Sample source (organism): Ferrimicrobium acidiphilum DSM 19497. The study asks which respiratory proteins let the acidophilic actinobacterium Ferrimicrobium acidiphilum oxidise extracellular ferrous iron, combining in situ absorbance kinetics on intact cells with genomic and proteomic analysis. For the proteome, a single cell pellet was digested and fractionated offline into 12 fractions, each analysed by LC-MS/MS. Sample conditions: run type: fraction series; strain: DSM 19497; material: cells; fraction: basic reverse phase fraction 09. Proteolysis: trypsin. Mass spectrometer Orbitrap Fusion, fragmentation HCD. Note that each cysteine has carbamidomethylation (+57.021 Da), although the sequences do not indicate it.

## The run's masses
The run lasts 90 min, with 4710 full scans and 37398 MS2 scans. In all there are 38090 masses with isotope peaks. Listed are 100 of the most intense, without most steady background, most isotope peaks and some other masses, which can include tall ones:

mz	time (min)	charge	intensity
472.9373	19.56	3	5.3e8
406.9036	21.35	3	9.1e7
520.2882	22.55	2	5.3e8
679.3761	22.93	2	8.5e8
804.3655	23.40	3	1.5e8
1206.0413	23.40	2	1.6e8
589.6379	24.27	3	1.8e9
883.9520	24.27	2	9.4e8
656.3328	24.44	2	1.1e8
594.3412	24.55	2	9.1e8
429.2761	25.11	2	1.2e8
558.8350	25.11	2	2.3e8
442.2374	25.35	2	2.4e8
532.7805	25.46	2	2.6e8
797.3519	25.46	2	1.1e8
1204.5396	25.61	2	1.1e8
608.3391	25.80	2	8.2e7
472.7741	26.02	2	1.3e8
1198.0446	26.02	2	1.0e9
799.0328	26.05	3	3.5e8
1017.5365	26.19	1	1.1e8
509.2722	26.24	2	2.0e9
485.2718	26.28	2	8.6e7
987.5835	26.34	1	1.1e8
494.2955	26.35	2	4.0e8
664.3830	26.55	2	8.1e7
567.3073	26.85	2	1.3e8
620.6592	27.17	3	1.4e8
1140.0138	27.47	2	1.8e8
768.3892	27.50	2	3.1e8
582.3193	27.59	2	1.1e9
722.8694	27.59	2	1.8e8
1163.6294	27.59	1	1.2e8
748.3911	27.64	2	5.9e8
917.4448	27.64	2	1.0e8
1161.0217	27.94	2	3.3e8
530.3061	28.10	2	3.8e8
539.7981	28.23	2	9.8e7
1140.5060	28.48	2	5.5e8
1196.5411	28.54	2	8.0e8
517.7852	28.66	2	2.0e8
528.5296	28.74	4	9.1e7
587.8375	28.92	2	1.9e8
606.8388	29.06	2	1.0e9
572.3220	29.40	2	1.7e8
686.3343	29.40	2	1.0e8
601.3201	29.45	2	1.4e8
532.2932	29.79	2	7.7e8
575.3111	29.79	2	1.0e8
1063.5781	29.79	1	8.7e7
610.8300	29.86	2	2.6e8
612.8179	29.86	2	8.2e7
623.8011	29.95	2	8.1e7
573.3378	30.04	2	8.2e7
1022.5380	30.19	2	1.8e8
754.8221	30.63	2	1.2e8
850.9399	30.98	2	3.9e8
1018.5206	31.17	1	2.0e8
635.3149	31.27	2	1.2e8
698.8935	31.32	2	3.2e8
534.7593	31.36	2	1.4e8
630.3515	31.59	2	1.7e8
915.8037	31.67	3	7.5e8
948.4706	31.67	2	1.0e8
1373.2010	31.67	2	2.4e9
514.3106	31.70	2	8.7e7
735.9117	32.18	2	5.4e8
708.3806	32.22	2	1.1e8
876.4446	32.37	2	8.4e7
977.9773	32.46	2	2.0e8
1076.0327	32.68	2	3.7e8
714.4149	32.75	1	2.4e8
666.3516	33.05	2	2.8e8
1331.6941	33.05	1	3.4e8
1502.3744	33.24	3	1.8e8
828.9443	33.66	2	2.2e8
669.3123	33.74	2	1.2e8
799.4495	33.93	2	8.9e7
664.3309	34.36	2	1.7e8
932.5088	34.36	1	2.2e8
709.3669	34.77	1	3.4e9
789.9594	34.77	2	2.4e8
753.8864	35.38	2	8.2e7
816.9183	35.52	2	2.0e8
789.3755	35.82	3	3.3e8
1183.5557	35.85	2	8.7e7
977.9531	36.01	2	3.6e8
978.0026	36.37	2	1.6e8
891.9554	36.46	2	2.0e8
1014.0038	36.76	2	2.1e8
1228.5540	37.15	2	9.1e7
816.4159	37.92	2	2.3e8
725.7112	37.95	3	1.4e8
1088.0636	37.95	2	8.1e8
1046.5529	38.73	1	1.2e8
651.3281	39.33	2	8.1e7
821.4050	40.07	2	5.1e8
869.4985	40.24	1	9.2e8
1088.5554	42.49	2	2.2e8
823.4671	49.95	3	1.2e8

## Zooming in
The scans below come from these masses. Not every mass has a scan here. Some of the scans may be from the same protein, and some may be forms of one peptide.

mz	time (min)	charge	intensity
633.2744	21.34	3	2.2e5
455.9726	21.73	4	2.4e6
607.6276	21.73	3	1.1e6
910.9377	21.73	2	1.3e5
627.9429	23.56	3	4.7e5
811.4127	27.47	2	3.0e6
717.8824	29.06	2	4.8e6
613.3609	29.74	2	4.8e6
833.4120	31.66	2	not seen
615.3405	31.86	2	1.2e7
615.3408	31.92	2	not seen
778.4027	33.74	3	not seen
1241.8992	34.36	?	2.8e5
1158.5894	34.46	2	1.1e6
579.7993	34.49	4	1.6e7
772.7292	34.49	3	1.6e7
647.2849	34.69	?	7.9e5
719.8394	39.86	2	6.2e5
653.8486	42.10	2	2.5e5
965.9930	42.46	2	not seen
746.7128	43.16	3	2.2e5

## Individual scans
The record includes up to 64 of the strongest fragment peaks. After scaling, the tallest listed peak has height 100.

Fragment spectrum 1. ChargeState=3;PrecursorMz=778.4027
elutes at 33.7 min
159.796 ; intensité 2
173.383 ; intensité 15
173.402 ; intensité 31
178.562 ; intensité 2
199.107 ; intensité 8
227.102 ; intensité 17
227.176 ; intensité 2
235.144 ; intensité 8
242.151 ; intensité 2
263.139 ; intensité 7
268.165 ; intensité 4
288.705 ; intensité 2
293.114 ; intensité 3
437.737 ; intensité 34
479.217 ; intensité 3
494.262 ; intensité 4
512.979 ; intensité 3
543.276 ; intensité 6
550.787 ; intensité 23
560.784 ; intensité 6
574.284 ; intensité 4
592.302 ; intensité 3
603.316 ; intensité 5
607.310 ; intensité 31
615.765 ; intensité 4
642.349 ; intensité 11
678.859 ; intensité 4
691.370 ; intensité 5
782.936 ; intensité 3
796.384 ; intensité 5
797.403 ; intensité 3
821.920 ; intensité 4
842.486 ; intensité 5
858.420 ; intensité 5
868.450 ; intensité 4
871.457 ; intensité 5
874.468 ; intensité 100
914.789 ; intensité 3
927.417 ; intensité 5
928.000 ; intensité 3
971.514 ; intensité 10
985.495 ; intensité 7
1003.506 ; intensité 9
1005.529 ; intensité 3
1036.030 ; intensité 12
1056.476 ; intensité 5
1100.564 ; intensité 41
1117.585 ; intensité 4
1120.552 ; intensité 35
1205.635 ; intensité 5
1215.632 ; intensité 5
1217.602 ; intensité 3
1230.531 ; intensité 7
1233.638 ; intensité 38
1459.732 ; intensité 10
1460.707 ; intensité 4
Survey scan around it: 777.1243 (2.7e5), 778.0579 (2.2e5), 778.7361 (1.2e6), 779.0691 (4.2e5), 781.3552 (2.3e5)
Marked peaks:
  607.310 y(5)+
  874.468 y(8)+ +PGI
  437.737 y(8)++
  1003.506 y(9)+ +E
  1100.564 y(10)+ +P
  550.787 y(10)++
  821.920 y(15)++
  871.457 y(16)++ +V
  928.000 y(17)++ +I
  971.514 y(18)++ +S
  1036.030 y(19)++ +E
  263.139 b(2)+ +VY
  479.217 b(4)+ +ES
  592.302 b(5)+ +I
  691.370 b(6)+ +V
  1005.529 b(9)+ +KGE
  1120.552 b(10)+ +N(deam)
  560.784 b(10)++
  1233.638 b(11)+ +I
  1459.732 b(13)+ +PE
  985.495 y(9)-H2O+
  574.284 b(5)-H2O+
  494.262 b(9)-H2O++
  1215.632 b(11)-H2O+
  235.144 a(2)+
  199.107 int. PE-CO
  227.102 int. PE
  268.165 int. PGI
  293.114 int. YE
Ranking:
1. VYESIVKGEN(deam)IPEPGIPESFK (almost certain)
From: DNA-directed RNA polymerase subunit beta (rpoB, A0A0D8FWV3)

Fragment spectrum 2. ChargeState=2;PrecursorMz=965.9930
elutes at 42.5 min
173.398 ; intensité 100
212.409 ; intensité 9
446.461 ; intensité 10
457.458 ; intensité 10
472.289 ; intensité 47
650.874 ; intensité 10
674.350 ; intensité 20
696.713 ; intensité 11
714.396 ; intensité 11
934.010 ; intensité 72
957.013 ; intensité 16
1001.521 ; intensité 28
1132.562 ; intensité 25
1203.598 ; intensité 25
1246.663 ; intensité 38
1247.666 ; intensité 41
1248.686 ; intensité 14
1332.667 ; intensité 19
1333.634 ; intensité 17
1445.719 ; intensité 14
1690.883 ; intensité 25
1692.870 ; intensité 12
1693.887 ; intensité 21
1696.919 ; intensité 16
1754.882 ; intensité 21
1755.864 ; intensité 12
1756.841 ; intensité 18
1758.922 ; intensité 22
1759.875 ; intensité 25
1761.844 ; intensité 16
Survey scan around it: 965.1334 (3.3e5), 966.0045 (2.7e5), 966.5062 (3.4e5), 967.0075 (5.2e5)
Marked peaks:
  472.289 y(4)+
  674.350 y(6)+ +SD
  1001.521 y(9)+ +DLV
  1132.562 y(10)+ +M
  1203.598 y(11)+ +A
  1332.667 y(12)+ +E
  1445.719 y(13)+ +I
  1756.841 b(17)+
Ranking:
1. GVVETIEAMDLVSDPSIR (highly likely)
From: Glycosyl transferases group 1 (FEAC_04880, A0A0D8FX07)

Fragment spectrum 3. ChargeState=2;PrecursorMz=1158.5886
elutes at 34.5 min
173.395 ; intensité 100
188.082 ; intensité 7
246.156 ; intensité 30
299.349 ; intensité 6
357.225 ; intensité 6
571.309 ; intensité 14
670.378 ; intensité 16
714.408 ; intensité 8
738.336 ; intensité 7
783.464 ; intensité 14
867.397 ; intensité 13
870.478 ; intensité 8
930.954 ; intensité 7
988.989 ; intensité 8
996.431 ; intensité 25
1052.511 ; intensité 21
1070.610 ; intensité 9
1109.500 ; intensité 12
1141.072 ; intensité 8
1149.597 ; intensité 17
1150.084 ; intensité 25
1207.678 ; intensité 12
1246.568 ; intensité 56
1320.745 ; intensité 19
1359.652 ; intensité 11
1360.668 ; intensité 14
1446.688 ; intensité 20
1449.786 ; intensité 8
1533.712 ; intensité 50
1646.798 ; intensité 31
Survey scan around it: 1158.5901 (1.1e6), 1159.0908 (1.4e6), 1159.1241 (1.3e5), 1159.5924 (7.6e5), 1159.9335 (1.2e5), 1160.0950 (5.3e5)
Marked peaks:
  246.156 y(2)+ +AR
  738.336 y(6)+
  867.397 y(7)+ +E
  996.431 y(8)+ +E
  1109.500 y(9)+ +I
  1246.568 y(10)+ +H
  1359.652 y(11)+ +I
  1446.688 y(12)+ +S
  1533.712 y(13)+ +S
  1646.798 y(14)+ +L
  930.954 y(16)++ +DV
  1052.511 y(18)++ +KD
  571.309 b(5)+
  670.378 b(6)+ +V
  783.464 b(7)+ +L
  870.478 b(8)+ +S
  1070.610 b(10)+ +SI
  1207.678 b(11)+ +H
  1320.745 b(12)+ +I
  1449.786 b(13)+ +E
  1149.597 p-H2O++
  1150.084 p-NH3++
Ranking:
1. LVKDDVLSSIHIEEFETDAR (almost certain)
From: DNA-directed RNA polymerase subunit beta (rpoB, A0A0D8FWV3)

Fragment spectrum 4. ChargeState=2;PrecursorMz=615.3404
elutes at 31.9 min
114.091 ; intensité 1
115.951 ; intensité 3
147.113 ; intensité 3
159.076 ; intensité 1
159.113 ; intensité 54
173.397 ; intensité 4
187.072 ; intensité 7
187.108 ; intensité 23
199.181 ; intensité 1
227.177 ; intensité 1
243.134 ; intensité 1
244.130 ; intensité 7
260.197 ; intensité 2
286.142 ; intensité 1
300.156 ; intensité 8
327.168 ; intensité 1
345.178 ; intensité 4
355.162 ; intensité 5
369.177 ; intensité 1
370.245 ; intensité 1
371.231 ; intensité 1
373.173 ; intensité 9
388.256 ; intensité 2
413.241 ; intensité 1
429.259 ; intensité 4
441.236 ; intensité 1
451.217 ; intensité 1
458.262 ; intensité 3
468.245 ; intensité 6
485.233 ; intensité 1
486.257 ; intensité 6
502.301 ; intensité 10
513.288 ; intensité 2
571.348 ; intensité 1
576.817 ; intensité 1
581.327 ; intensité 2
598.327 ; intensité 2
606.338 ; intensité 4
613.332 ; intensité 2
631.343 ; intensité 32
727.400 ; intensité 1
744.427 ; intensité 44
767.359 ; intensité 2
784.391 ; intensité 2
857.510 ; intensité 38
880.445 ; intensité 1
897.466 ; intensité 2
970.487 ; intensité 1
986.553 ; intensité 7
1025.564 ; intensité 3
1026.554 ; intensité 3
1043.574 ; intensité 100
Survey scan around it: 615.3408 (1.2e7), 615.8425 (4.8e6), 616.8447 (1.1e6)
Marked peaks:
  147.113 y(1)+ +K
  260.197 y(2)+ +L
  388.256 y(3)+ +Q
  502.301 y(4)+ +N
  631.343 y(5)+ +Q(deam)
  744.427 y(6)+ +I
  857.510 y(7)+ +L
  429.259 y(7)++
  986.553 y(8)+ +E
  1043.574 y(9)+ +G
  187.108 b(2)+ +SV
  244.130 b(3)+ +G
  373.173 b(4)+ +E
  486.257 b(5)+ +L
  970.487 b(9)+
  370.245 y(3)-H2O+
  371.231 y(3)-NH3+
  727.400 y(6)-NH3+
  1025.564 y(9)-H2O+
  1026.554 y(9)-NH3+
  513.288 y(9)-H2O++
  355.162 b(4)-H2O+
  468.245 b(5)-H2O+
  581.327 b(6)-H2O+
  159.113 a(2)+
  345.178 a(4)+
  458.262 a(5)+
  606.338 p-H2O++
  159.076 int. GE-CO
  187.072 int. GE
  199.181 int. LI-CO
  227.177 int. LI
  243.134 int. EL
  286.142 int. VGE
  300.156 int. GEL
  413.241 int. GELI
  485.233 int. IQ(deam)NQ
Ranking:
1. SVGELIQ(deam)NQLK (almost certain)
From: DNA-directed RNA polymerase subunit beta (rpoB, A0A0D8FWV3)

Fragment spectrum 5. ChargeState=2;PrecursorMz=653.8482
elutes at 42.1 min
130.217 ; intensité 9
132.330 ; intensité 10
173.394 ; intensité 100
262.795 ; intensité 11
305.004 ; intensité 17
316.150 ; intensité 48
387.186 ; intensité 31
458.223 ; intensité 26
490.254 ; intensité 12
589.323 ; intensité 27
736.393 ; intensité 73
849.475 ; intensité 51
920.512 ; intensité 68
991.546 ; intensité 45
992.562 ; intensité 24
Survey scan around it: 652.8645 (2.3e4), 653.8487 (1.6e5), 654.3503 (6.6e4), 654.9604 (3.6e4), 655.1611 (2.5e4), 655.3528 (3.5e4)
Marked peaks:
  490.254 y(4)+
  589.323 y(5)+ +V
  736.393 y(6)+ +F
  849.475 y(7)+ +L
  920.512 y(8)+ +A
  991.546 y(9)+ +A
  316.150 b(3)+ +SDL
  387.186 b(4)+ +A
  458.223 b(5)+ +A
Ranking:
1. SDLAALFVDDLK (almost certain)
From: Glutamate decarboxylase (gadB, A0A0D8FW59)

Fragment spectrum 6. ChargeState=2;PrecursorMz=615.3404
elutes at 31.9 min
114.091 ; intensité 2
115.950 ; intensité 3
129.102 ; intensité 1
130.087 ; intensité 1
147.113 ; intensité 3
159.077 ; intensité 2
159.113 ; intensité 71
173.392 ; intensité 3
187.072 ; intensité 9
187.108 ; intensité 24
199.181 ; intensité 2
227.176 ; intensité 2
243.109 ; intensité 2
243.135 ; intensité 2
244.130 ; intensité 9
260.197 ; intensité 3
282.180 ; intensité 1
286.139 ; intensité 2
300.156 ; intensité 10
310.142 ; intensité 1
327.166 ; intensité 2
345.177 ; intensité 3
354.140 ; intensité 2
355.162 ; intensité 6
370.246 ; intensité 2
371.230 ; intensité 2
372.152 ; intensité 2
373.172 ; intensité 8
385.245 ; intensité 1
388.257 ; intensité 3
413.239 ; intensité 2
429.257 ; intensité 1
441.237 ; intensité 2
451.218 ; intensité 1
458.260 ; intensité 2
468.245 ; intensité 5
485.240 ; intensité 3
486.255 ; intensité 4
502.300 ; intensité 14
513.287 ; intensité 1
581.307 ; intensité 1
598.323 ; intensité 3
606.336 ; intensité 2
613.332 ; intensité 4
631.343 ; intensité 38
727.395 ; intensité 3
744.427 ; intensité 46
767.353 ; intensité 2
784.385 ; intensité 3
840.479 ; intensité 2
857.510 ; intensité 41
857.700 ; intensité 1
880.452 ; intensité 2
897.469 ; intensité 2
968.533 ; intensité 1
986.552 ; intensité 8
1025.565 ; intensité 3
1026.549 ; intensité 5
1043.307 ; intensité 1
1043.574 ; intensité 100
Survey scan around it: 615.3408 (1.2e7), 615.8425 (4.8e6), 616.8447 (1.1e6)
Same precursor as scan 4 and at about the same time. Recurring here: scan 4's y(3)+, y(4)+, y(5)+, y(6)+, y(7)+, y(7)++, y(8)+ and y(9)+.
Marked peaks:
  147.113 y(1)+ +K
  260.197 y(2)+ +L
  388.257 y(3)+ +Q
  502.300 y(4)+ +N
  631.343 y(5)+ +Q(deam)
  744.427 y(6)+ +I
  857.510 y(7)+ +L
  429.257 y(7)++
  986.552 y(8)+ +E
  1043.574 y(9)+ +G
  187.108 b(2)+ +SV
  244.130 b(3)+ +G
  373.172 b(4)+ +E
  486.255 b(5)+ +L
  129.102 y(1)-H2O+
  130.087 y(1)-NH3+
  370.246 y(3)-H2O+
  371.230 y(3)-NH3+
  727.395 y(6)-NH3+
  840.479 y(7)-NH3+
  1025.565 y(9)-H2O+
  1026.549 y(9)-NH3+
  513.287 y(9)-H2O++
  355.162 b(4)-H2O+
  468.245 b(5)-H2O+
  159.113 a(2)+
  345.177 a(4)+
  458.260 a(5)+
  606.336 p-H2O++
  159.077 int. GE-CO
  187.072 int. GE
  199.181 int. LI-CO
  227.176 int. LI
  243.109 int. NQ
  243.135 int. EL
  286.139 int. VGE
  300.156 int. GEL
  372.152 int. Q(deam)NQ
  413.239 int. GELI
  485.240 int. IQ(deam)NQ
Ranking:
1. SVGELIQ(deam)NQLK (almost certain)
From: DNA-directed RNA polymerase subunit beta (rpoB, A0A0D8FWV3)

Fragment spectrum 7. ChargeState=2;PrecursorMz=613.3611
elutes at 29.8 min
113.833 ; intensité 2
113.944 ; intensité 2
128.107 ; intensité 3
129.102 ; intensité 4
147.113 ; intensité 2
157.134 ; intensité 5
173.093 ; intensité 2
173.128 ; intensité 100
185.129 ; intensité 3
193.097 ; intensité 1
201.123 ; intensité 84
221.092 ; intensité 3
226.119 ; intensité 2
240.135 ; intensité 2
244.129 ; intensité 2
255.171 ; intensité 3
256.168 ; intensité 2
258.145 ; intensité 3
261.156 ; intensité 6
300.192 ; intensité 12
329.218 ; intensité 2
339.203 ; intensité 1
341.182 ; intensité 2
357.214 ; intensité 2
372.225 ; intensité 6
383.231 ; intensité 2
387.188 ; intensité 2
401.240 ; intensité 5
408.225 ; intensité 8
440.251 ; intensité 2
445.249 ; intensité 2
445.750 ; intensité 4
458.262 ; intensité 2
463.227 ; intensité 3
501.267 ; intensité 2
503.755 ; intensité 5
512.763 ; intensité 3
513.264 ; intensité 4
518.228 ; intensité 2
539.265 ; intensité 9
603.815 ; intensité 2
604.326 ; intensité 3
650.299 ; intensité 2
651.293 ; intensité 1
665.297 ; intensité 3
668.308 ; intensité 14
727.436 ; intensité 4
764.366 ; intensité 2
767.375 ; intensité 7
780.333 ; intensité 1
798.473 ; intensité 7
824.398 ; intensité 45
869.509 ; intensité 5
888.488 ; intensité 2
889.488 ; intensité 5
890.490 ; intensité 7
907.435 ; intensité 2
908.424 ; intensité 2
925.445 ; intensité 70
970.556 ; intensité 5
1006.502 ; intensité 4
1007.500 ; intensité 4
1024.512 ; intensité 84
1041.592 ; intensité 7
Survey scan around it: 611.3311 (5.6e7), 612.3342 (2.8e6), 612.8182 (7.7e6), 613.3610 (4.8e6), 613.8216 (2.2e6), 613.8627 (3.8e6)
Marked peaks:
  147.113 y(1)+ +K
  372.225 y(4)+ +PGA
  501.267 y(5)+ +Q(deam)
  727.436 y(7)+ +LL
  798.473 y(8)+ +A
  869.509 y(9)+ +A
  970.556 y(10)+ +T
  1041.592 y(11)+ +A
  185.129 b(2)+ +AI
  256.168 b(3)+ +A
  357.214 b(4)+ +T
  129.102 y(1)-H2O+
  201.123 y(2)-NH3+
  258.145 y(3)-NH3+
  339.203 b(4)-H2O+
  157.134 a(2)+
  329.218 a(4)+
  226.119 int. PGA
  244.129 int. ATA
Ranking:
1. AIATAALLQ(deam)PGAK (almost certain)
From: Regulator of SigK (FEAC_06470, A0A0D8FW66)

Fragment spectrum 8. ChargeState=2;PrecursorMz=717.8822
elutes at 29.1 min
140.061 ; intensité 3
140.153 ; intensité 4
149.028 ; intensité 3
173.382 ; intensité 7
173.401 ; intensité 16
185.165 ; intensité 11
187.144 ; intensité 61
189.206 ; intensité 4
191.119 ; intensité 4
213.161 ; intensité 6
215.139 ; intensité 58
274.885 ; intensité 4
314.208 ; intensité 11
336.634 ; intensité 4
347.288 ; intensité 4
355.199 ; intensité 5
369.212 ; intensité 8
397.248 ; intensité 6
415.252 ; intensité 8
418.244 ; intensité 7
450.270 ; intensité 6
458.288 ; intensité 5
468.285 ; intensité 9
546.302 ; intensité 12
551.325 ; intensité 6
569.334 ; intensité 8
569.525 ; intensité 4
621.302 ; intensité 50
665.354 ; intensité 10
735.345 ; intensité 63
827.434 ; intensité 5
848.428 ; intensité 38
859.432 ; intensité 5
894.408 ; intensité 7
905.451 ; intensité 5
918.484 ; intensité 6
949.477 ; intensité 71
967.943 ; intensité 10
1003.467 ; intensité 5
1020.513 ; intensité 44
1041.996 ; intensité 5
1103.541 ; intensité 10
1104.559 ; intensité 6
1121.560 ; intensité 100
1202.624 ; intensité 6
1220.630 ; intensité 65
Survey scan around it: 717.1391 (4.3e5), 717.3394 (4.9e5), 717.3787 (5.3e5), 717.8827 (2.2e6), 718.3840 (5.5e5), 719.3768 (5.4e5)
Marked peaks:
  621.302 y(5)+
  735.345 y(6)+ +N
  848.428 y(7)+ +I
  949.477 y(8)+ +T
  1020.513 y(9)+ +A
  1121.560 y(10)+ +T
  1220.630 y(11)+ +V
  215.139 b(2)+ +TI
  314.208 b(3)+ +V
  415.252 b(4)+ +T
  1103.541 y(10)-H2O+
  1202.624 y(11)-H2O+
  397.248 b(4)-H2O+
  468.285 b(5)-H2O+
  569.334 b(6)-H2O+
  187.144 a(2)+
  185.165 int. IV-CO
  213.161 int. IV
Ranking:
1. TIVTATINPYRGE (almost certain)
From: DNA-directed RNA polymerase subunit beta (rpoB, A0A0D8FWV3)

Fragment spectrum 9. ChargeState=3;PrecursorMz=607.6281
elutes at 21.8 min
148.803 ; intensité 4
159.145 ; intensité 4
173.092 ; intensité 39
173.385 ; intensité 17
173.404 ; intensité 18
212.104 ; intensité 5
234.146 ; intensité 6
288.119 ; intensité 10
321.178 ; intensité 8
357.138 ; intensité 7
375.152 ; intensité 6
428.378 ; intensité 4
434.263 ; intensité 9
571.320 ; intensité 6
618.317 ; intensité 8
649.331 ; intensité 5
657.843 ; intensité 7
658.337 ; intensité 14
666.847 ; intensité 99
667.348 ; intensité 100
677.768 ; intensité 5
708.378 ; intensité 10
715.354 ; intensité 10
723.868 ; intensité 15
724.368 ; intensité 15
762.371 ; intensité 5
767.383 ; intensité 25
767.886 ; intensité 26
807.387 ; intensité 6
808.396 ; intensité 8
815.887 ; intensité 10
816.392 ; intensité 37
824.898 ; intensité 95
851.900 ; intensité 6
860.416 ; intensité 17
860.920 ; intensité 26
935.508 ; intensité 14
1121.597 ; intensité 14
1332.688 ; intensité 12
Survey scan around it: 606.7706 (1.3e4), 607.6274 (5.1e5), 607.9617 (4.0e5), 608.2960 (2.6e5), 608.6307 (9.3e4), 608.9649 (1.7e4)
Marked peaks:
  234.146 y(2)+ +SK
  321.178 y(3)+ +S
  434.263 y(4)+ +L
  571.320 y(5)+ +H
  708.378 y(6)+ +H
  935.508 y(8)+ +NL
  1121.597 y(9)+ +W
  618.317 y(10)++ +N
  1332.688 y(11)+ +P
  666.847 y(11)++
  723.868 y(12)++ +N
  767.383 y(13)++ +S
  824.898 y(14)++ +D
  860.416 y(15)++ +A
  173.092 b(2)+ +TA
  288.119 b(3)+ +D
  375.152 b(4)+ +S
  657.843 y(11)-H2O++
  658.337 y(11)-NH3++
  715.354 y(12)-NH3++
  815.887 y(14)-H2O++
  816.392 y(14)-NH3++
  851.900 y(15)-NH3++
  357.138 b(4)-H2O+
  212.104 int. NP
  762.371 int. PNWNLH
  667.348 y(11)++ M+1
  724.368 y(12)++ M+1
  767.886 y(13)++ M+1
  860.920 y(15)++ M+1
Ranking:
1. TADSNPNWNLHHLSSK (almost certain)
From: Glutamate decarboxylase (gadB, A0A0D8FW59)

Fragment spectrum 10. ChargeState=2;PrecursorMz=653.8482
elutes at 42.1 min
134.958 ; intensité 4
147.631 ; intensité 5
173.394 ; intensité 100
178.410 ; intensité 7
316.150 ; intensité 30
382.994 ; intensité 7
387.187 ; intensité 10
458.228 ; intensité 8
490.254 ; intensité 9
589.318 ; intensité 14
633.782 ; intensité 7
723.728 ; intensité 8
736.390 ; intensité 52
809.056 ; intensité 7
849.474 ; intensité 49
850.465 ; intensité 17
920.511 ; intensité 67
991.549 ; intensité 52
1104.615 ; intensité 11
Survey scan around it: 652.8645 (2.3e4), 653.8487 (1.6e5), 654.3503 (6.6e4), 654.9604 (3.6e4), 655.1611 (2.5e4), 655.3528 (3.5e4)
The same precursor as scan 5 and at about the same time. The peaks in common include that scan's b(4)+, b(5)+, y(4)+, y(5)+, y(6)+, y(7)+, y(8)+ and y(9)+.
Marked peaks:
  490.254 y(4)+
  589.318 y(5)+ +V
  736.390 y(6)+ +F
  849.474 y(7)+ +L
  920.511 y(8)+ +A
  991.549 y(9)+ +A
  1104.615 y(10)+ +L
  316.150 b(3)+ +SDL
  387.187 b(4)+ +A
  458.228 b(5)+ +A
Ranking:
1. SDLAALFVDDLK (almost certain)
From: Glutamate decarboxylase (gadB, A0A0D8FW59)

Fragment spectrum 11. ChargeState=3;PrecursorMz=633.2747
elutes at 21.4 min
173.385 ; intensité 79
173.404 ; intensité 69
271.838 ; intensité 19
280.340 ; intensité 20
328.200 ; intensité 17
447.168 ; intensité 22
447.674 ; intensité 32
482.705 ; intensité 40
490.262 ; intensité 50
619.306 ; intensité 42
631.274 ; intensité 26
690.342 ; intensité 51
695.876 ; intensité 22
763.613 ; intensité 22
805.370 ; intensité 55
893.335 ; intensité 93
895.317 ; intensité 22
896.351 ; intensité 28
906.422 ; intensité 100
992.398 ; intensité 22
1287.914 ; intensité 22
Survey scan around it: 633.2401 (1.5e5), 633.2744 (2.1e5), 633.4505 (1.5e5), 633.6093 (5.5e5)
Marked peaks:
  490.262 y(4)+
  619.306 y(5)+ +E
  690.342 y(6)+ +A
  805.370 y(7)+ +D
  906.422 y(8)+ +T
  631.274 b(5)+
  893.335 b(7)+ +M(ox)D
  447.168 b(7)++
  992.398 b(8)+ +V
Ranking:
1. TDREEM(ox)DVTDAESVER (highly likely)
From: 3-oxoacyl-[acyl-carrier-protein] reductase FabG (fabG7, A0A0D8FR23)

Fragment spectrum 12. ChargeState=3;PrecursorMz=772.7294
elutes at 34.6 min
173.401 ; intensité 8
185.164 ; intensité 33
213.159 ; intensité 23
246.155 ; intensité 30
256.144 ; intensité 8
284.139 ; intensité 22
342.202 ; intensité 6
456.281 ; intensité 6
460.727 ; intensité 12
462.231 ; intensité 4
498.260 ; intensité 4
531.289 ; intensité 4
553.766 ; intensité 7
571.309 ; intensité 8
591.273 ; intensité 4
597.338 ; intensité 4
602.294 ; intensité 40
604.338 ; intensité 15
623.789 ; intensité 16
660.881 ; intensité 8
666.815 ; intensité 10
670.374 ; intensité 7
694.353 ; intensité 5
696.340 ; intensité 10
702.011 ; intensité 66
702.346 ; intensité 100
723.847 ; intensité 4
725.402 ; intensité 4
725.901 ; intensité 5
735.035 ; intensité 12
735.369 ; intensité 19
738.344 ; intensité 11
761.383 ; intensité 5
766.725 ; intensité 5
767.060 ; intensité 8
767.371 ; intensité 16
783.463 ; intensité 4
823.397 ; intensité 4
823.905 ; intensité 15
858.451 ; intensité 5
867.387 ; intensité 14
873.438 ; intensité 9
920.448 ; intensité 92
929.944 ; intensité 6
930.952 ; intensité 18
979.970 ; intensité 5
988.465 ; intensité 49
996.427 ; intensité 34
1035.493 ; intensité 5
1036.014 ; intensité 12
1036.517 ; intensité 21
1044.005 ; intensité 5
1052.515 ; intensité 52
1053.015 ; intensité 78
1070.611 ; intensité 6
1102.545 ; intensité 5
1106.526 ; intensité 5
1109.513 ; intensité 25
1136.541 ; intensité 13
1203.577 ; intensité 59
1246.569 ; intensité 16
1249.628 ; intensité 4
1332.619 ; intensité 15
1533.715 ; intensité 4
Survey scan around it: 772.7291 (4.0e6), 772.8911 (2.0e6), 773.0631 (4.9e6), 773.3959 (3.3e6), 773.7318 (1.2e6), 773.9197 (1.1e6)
Same neutral mass as scan 3, in a different charge state and at about the same time. Shared peaks include that scan's y(6)+, y(7)+, y(8)+, y(9)+, y(10)+, y(13)+, y(16)++ and y(18)++.
Marked peaks:
  246.155 y(2)+ +AR
  462.231 y(4)+ +TD
  591.273 y(5)+ +E
  738.344 y(6)+ +F
  867.387 y(7)+ +E
  996.427 y(8)+ +E
  1109.513 y(9)+ +I
  1246.569 y(10)+ +H
  623.789 y(10)++
  723.847 y(12)++ +SI
  1533.715 y(13)+ +S
  823.905 y(14)++ +L
  873.438 y(15)++ +V
  930.952 y(16)++ +D
  988.465 y(17)++ +D
  1052.515 y(18)++ +K
  702.011 y(18)+++
  735.035 y(19)+++ +V
  213.159 b(2)+ +LV
  456.281 b(4)+ +KD
  571.309 b(5)+ +D
  670.374 b(6)+ +V
  783.463 b(7)+ +L
  1070.611 b(10)+ +SSI
  604.338 b(11)++ +H
  660.881 b(12)++ +I
  725.402 b(13)++ +E
  1036.014 b(18)++
  1044.005 y(18)-NH3++
  185.164 a(2)+
  766.725 p-H2O+++
  767.060 p-NH3+++
  702.346 y(18)+++ M+1
  725.901 b(13)++ M+1
  735.369 y(19)+++ M+1
  1036.517 b(18)++ M+1
  1053.015 y(18)++ M+1
Ranking:
1. LVKDDVLSSIHIEEFETDAR (almost certain)
From: DNA-directed RNA polymerase subunit beta (rpoB, A0A0D8FWV3)

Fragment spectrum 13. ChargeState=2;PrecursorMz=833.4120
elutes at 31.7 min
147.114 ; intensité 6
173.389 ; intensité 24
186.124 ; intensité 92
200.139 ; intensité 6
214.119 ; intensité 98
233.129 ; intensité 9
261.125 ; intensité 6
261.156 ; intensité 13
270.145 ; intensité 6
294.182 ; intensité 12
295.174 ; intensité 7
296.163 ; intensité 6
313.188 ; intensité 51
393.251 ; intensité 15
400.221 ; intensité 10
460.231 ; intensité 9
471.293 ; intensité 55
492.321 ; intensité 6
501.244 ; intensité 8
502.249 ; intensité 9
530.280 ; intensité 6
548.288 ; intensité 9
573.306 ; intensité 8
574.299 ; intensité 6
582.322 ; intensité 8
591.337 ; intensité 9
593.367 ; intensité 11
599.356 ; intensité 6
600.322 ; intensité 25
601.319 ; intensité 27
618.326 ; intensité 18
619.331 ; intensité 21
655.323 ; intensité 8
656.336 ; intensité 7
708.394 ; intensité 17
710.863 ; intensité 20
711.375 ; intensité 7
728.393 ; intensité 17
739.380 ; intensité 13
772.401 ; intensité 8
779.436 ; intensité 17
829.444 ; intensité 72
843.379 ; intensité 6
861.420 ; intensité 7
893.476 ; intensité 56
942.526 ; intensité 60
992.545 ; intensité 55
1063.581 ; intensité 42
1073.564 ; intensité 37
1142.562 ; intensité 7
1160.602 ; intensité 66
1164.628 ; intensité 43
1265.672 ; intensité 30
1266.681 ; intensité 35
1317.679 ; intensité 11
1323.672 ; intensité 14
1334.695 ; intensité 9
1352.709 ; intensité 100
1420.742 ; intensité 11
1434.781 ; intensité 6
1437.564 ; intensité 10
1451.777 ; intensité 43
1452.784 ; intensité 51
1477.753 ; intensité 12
Marked peaks:
  147.114 y(1)+ +K
  261.156 y(3)+ +GG
  471.293 y(5)+ +PL
  599.356 y(6)+ +Q
  728.393 y(7)+ +Q(deam)
  829.444 y(8)+ +T
  942.526 y(9)+ +I
  1073.564 y(10)+ +M
  1160.602 y(11)+ +S
  1323.672 y(12)+ +Y
  1420.742 y(13)+ +P
  710.863 y(13)++
  1477.753 y(14)+ +G
  739.380 y(14)++
  186.124 y(2)-H2O+
  582.322 y(6)-NH3+
  711.375 y(7)-NH3+
Ranking:
1. STGPYSMITQ(deam)QPLGGK (more likely than not)
2. STGPYSMITQQ(deam)PLGGK (less likely)
From: DNA-directed RNA polymerase subunit beta (rpoB, A0A0D8FWV3)

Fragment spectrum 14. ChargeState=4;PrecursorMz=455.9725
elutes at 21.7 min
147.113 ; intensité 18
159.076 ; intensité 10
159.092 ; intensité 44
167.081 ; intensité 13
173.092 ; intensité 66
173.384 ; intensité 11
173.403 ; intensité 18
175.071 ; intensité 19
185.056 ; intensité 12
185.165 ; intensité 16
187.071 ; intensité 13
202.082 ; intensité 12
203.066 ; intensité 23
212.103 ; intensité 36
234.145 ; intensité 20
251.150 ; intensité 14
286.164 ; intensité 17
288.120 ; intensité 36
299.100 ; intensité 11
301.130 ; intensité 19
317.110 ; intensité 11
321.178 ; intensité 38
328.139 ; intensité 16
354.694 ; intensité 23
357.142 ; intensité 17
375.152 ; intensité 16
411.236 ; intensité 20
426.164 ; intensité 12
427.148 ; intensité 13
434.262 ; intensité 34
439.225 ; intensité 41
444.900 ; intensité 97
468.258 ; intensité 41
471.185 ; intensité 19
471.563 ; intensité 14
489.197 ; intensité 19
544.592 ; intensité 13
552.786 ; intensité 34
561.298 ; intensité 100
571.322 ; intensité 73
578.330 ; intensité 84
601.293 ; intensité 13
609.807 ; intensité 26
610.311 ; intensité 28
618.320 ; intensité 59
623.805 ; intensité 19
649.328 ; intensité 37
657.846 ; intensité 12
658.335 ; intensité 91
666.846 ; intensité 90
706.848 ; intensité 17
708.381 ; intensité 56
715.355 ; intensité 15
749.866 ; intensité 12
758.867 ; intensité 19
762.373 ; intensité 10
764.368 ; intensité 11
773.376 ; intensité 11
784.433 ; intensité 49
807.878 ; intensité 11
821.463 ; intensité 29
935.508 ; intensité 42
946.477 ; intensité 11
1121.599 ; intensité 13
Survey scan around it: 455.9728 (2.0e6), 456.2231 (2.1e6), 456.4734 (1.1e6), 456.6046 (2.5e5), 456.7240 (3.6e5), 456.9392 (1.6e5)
The same neutral mass as scan 9, at another charge and at about the same time. The peaks in common include that scan's y(2)+, y(3)+, y(4)+, y(5)+, y(6)+, y(8)+, y(10)++ and y(11)++.
Marked peaks:
  147.113 y(1)+ +K
  234.145 y(2)+ +S
  321.178 y(3)+ +S
  434.262 y(4)+ +L
  571.322 y(5)+ +H
  286.164 y(5)++
  708.381 y(6)+ +H
  354.694 y(6)++
  821.463 y(7)+ +L
  411.236 y(7)++
  935.508 y(8)+ +N
  468.258 y(8)++
  561.298 y(9)++ +W
  618.320 y(10)++ +N
  666.846 y(11)++ +P
  444.900 y(11)+++
  173.092 b(2)+ +TA
  288.120 b(3)+ +D
  375.152 b(4)+ +S
  489.197 b(5)+ +N
  552.786 y(9)-NH3++
  609.807 y(10)-NH3++
  657.846 y(11)-H2O++
  658.335 y(11)-NH3++
  715.355 y(12)-NH3++
  758.867 y(13)-NH3++
  357.142 b(4)-H2O+
  471.185 b(5)-H2O+
  159.076 int. AD-CO
  175.071 int. SS
  185.056 int. DS-H2O
  187.071 int. AD
  202.082 int. SN
  203.066 int. DS
  212.103 int. NP
  251.150 int. LH
  299.100 int. DSN-H2O
  301.130 int. NW
  317.110 int. DSN
  762.373 int. PNWNLH
  159.092 immonium W
  610.311 y(10)-NH3++ M+1
Ranking:
1. TADSNPNWNLHHLSSK (almost certain)
From: Glutamate decarboxylase (gadB, A0A0D8FW59)

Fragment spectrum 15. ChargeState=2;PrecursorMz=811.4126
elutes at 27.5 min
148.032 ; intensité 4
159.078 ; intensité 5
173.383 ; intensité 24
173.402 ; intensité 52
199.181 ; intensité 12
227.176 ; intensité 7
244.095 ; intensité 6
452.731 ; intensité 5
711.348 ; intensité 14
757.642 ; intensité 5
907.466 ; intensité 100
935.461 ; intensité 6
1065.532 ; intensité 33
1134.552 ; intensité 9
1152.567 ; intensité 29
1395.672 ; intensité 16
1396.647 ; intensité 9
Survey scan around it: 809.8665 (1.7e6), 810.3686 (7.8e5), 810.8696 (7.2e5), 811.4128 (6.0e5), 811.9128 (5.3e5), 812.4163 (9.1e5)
Marked peaks:
  711.348 y(6)+
  907.466 y(8)+ +PV
  1065.532 y(10)+ +GT
  1152.567 y(11)+ +S
  1395.672 y(13)+ +DQ
  227.176 b(2)+ +LL
  1134.552 y(11)-H2O+
  199.181 a(2)+
  159.078 int. GT
  244.095 int. DQ
Ranking:
1. LLDQSGTPVSSSQFR (highly likely)
From: AhpC/TSA family protein (FEAC_19460, A0A0D8FT96)

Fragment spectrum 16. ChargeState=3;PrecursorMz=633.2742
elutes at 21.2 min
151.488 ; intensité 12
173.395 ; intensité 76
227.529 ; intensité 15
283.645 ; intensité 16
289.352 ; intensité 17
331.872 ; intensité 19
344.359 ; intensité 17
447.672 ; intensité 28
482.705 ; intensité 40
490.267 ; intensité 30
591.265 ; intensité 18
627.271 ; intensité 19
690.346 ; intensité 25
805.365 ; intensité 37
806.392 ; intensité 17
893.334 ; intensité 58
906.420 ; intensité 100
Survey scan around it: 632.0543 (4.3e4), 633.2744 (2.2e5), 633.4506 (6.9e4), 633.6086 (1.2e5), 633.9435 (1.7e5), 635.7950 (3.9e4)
Same precursor as scan 11 and at about the same time. Recurring here: that scan's b(7)+, y(4)+, y(6)+, y(7)+ and y(8)+.
Marked peaks:
  490.267 y(4)+
  690.346 y(6)+ +AE
  805.365 y(7)+ +D
  906.420 y(8)+ +T
  893.334 b(7)+
  627.271 p-H2O+++
Ranking:
1. TDREEM(ox)DVTDAESVER (highly likely)
From: 3-oxoacyl-[acyl-carrier-protein] reductase FabG (fabG7, A0A0D8FR23)

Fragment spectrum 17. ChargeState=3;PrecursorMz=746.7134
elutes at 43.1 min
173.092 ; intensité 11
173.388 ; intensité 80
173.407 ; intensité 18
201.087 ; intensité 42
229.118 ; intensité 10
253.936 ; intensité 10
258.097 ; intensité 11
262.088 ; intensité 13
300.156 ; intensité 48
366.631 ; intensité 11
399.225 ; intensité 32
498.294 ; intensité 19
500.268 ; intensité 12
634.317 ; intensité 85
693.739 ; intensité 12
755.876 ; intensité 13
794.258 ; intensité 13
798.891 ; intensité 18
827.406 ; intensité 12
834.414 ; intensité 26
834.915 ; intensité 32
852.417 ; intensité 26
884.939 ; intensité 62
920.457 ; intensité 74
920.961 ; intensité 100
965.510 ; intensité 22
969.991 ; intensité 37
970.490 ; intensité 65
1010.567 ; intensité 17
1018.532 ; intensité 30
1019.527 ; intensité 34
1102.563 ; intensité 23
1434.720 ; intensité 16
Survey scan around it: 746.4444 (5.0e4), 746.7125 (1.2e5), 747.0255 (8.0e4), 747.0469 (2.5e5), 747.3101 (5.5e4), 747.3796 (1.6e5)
Marked peaks:
  852.417 y(8)+
  965.510 y(9)+ +L
  1102.563 y(10)+ +H
  798.891 y(14)++
  834.414 y(15)++ +A
  884.939 y(16)++ +T
  920.457 y(17)++ +A
  969.991 y(18)++ +V
  1019.527 y(19)++ +V
  201.087 b(2)+ +AE
  300.156 b(3)+ +V
  399.225 b(4)+ +V
  173.092 a(2)+
  229.118 int. EV
  834.915 y(15)++ M+1
  920.961 y(17)++ M+1
  970.490 y(18)++ M+1
Ranking:
1. AEVVATASYMLHLASGELGYR (highly likely)
From: DNA-directed RNA polymerase subunit beta (rpoB, A0A0D8FWV3)

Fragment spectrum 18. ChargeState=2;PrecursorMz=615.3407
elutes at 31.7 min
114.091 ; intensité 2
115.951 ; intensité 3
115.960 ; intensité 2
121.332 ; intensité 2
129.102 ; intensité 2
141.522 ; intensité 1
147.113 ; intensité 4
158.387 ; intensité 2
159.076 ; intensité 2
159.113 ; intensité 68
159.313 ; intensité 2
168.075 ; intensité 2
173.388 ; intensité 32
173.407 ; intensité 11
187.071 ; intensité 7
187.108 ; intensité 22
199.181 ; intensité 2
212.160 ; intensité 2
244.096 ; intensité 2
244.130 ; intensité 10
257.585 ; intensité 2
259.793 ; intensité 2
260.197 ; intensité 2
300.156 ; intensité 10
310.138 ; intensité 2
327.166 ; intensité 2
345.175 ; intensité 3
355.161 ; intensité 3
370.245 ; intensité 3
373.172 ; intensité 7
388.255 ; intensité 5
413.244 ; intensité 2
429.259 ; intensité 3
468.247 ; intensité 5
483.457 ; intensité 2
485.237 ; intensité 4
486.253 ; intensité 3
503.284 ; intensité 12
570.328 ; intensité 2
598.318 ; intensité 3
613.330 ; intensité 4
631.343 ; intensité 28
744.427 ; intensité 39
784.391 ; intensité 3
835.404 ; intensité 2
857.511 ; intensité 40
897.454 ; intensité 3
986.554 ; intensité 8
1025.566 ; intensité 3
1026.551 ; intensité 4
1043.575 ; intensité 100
The same precursor as scan 4 and at about the same time. A modification may sit on another residue here, which would move the fragments between the two sites. The peaks in common include scan 4's y(2)+, y(3)+, y(5)+, y(6)+, y(7)+, y(7)++, y(8)+ and y(9)+.
Marked peaks:
  147.113 y(1)+ +K
  260.197 y(2)+ +L
  388.255 y(3)+ +Q
  503.284 y(4)+ +N(deam)
  631.343 y(5)+ +Q
  744.427 y(6)+ +I
  857.511 y(7)+ +L
  429.259 y(7)++
  986.554 y(8)+ +E
  1043.575 y(9)+ +G
  187.108 b(2)+ +SV
  244.130 b(3)+ +G
  373.172 b(4)+ +E
  486.253 b(5)+ +L
  129.102 y(1)-H2O+
  370.245 y(3)-H2O+
  1025.566 y(9)-H2O+
  1026.551 y(9)-NH3+
  355.161 b(4)-H2O+
  468.247 b(5)-H2O+
  159.113 a(2)+
  345.175 a(4)+
  159.076 int. GE-CO
  187.071 int. GE
  300.156 int. GEL
  413.244 int. GELI
  485.237 int. IQN(deam)Q
Ranking:
1. SVGELIQN(deam)QLK (almost certain)
From: DNA-directed RNA polymerase subunit beta (rpoB, A0A0D8FWV3)

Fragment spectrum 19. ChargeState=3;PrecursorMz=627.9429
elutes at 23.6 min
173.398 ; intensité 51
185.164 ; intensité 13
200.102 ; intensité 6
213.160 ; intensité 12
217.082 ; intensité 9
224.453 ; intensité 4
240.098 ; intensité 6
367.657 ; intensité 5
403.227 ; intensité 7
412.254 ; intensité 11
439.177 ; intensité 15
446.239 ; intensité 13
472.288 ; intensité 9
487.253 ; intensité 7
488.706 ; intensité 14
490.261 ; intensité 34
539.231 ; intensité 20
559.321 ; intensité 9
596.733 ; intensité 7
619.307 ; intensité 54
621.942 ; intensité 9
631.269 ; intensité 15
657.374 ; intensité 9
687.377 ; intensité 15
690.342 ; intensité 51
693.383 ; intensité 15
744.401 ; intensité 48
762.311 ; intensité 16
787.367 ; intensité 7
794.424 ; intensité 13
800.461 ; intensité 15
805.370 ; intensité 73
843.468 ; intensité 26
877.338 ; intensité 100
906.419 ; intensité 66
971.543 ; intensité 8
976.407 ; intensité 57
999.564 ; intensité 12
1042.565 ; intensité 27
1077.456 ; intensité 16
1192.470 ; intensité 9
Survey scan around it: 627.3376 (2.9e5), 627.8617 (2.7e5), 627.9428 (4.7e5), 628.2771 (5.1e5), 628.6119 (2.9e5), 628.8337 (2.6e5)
Relative to scan 16, this peptide measures about 15.99 Da lighter. Recurring here: that scan's y(4)+, y(6)+, y(7)+ and y(8)+. Moved by the same mass: scan 16's b(7)+ to 877.338.
Marked peaks:
  403.227 y(3)+ +VER
  490.261 y(4)+ +S
  619.307 y(5)+ +E
  690.342 y(6)+ +A
  805.370 y(7)+ +D
  906.419 y(8)+ +T
  217.082 b(2)+ +TD
  631.269 b(5)+ +REE
  762.311 b(6)+ +M
  877.338 b(7)+ +D
  439.177 b(7)++
  976.407 b(8)+ +V
  488.706 b(8)++
  1077.456 b(9)+ +T
  539.231 b(9)++
  787.367 y(7)-H2O+
  621.942 p-H2O+++
Ranking:
1. TDREEMDVTDAESVER (almost certain)
From: 3-oxoacyl-[acyl-carrier-protein] reductase FabG (fabG7, A0A0D8FR23)
Probably co-isolated: EQAQLQIAAER, charge 2, m/z 628.83; its peaks: y(4)+ 446.239, y(5)+ 559.321, y(6)+ 687.377, y(7)+ 800.461, y(9)+ 999.564

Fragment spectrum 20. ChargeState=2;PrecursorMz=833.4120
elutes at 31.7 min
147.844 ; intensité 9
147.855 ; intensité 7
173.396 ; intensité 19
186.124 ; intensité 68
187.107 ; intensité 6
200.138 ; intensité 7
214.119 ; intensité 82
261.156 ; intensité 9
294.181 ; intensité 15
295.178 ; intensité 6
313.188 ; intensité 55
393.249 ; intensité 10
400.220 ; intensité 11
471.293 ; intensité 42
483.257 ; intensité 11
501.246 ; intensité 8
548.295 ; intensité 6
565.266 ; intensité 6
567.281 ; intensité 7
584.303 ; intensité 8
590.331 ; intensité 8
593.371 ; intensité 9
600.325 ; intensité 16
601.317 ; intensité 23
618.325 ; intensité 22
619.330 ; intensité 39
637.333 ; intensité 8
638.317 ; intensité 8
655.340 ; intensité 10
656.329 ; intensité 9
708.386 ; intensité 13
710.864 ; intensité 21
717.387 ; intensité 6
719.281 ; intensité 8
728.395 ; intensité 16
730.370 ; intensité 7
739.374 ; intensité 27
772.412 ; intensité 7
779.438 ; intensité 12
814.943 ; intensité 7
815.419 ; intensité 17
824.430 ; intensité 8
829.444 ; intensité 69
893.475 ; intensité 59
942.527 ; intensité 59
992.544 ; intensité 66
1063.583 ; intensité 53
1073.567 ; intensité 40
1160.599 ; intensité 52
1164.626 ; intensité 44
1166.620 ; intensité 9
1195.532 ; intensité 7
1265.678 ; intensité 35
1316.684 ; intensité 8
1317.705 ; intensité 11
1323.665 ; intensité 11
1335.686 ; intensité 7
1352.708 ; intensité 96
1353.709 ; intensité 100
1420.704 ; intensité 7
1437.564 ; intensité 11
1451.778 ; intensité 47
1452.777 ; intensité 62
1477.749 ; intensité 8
Marked peaks:
  261.156 y(3)+ +GGK
  471.293 y(5)+ +PL
  728.395 y(7)+ +QQ(deam)
  829.444 y(8)+ +T
  942.527 y(9)+ +I
  1073.567 y(10)+ +M
  1160.599 y(11)+ +S
  1323.665 y(12)+ +Y
  1420.704 y(13)+ +P
  710.864 y(13)++
  1477.749 y(14)+ +G
  739.374 y(14)++
  1195.532 b(11)+
  186.124 y(2)-H2O+
  187.107 y(2)-NH3+
  730.370 y(14)-H2O++
Ranking:
1. STGPYSMITQQ(deam)PLGGK (highly likely)
From: DNA-directed RNA polymerase subunit beta (rpoB, A0A0D8FWV3)

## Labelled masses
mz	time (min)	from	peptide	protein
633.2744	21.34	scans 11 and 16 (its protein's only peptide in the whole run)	TDREEM(ox)DVTDAESVER	fabG7 (rests on one peptide)
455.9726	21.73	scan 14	TADSNPNWNLHHLSSK	gadB
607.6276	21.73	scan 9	TADSNPNWNLHHLSSK	gadB
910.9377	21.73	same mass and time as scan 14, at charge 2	TADSNPNWNLHHLSSK	gadB
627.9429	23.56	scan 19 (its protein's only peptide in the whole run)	TDREEMDVTDAESVER	fabG7 (rests on one peptide)
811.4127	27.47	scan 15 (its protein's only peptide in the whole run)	LLDQSGTPVSSSQFR	AhpC/TSA family protein (A0A0D8FT96) (rests on one peptide)
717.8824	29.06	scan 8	TIVTATINPYRGE	rpoB
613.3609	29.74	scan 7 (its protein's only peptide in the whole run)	AIATAALLQ(deam)PGAK	Regulator of SigK (A0A0D8FW66) (rests on one peptide)
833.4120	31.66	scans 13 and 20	STGPYSMITQQ(deam)PLGGK	rpoB
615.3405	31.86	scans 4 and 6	SVGELIQ(deam)NQLK	rpoB
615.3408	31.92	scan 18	SVGELIQN(deam)QLK	rpoB
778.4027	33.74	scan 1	VYESIVKGEN(deam)IPEPGIPESFK	rpoB
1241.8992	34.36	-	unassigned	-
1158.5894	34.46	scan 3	LVKDDVLSSIHIEEFETDAR	rpoB
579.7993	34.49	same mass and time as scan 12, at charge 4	LVKDDVLSSIHIEEFETDAR	rpoB
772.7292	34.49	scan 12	LVKDDVLSSIHIEEFETDAR	rpoB
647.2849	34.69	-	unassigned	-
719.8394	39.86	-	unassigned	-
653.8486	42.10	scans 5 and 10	SDLAALFVDDLK	gadB
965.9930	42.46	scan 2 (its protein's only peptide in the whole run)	GVVETIEAMDLVSDPSIR	Glycosyl transferases group 1 (A0A0D8FX07) (rests on one peptide)
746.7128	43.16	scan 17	AEVVATASYMLHLASGELGYR	rpoB

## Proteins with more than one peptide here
- Scans 1, 3, 4, 6, 8, 12, 13, 17, 18 and 20: 6 peptides of DNA-directed RNA polymerase subunit beta (rpoB, A0A0D8FWV3). These scans cover residues 155-167, 311-331, 345-355, 732-751, 1044-1059 and 1101-1121 of its 1183 residues.
- Scans 5, 9, 10 and 14: 2 peptides of Glutamate decarboxylase (gadB, A0A0D8FW59). These scans cover residues 383-398 and 431-442 of its 466 residues.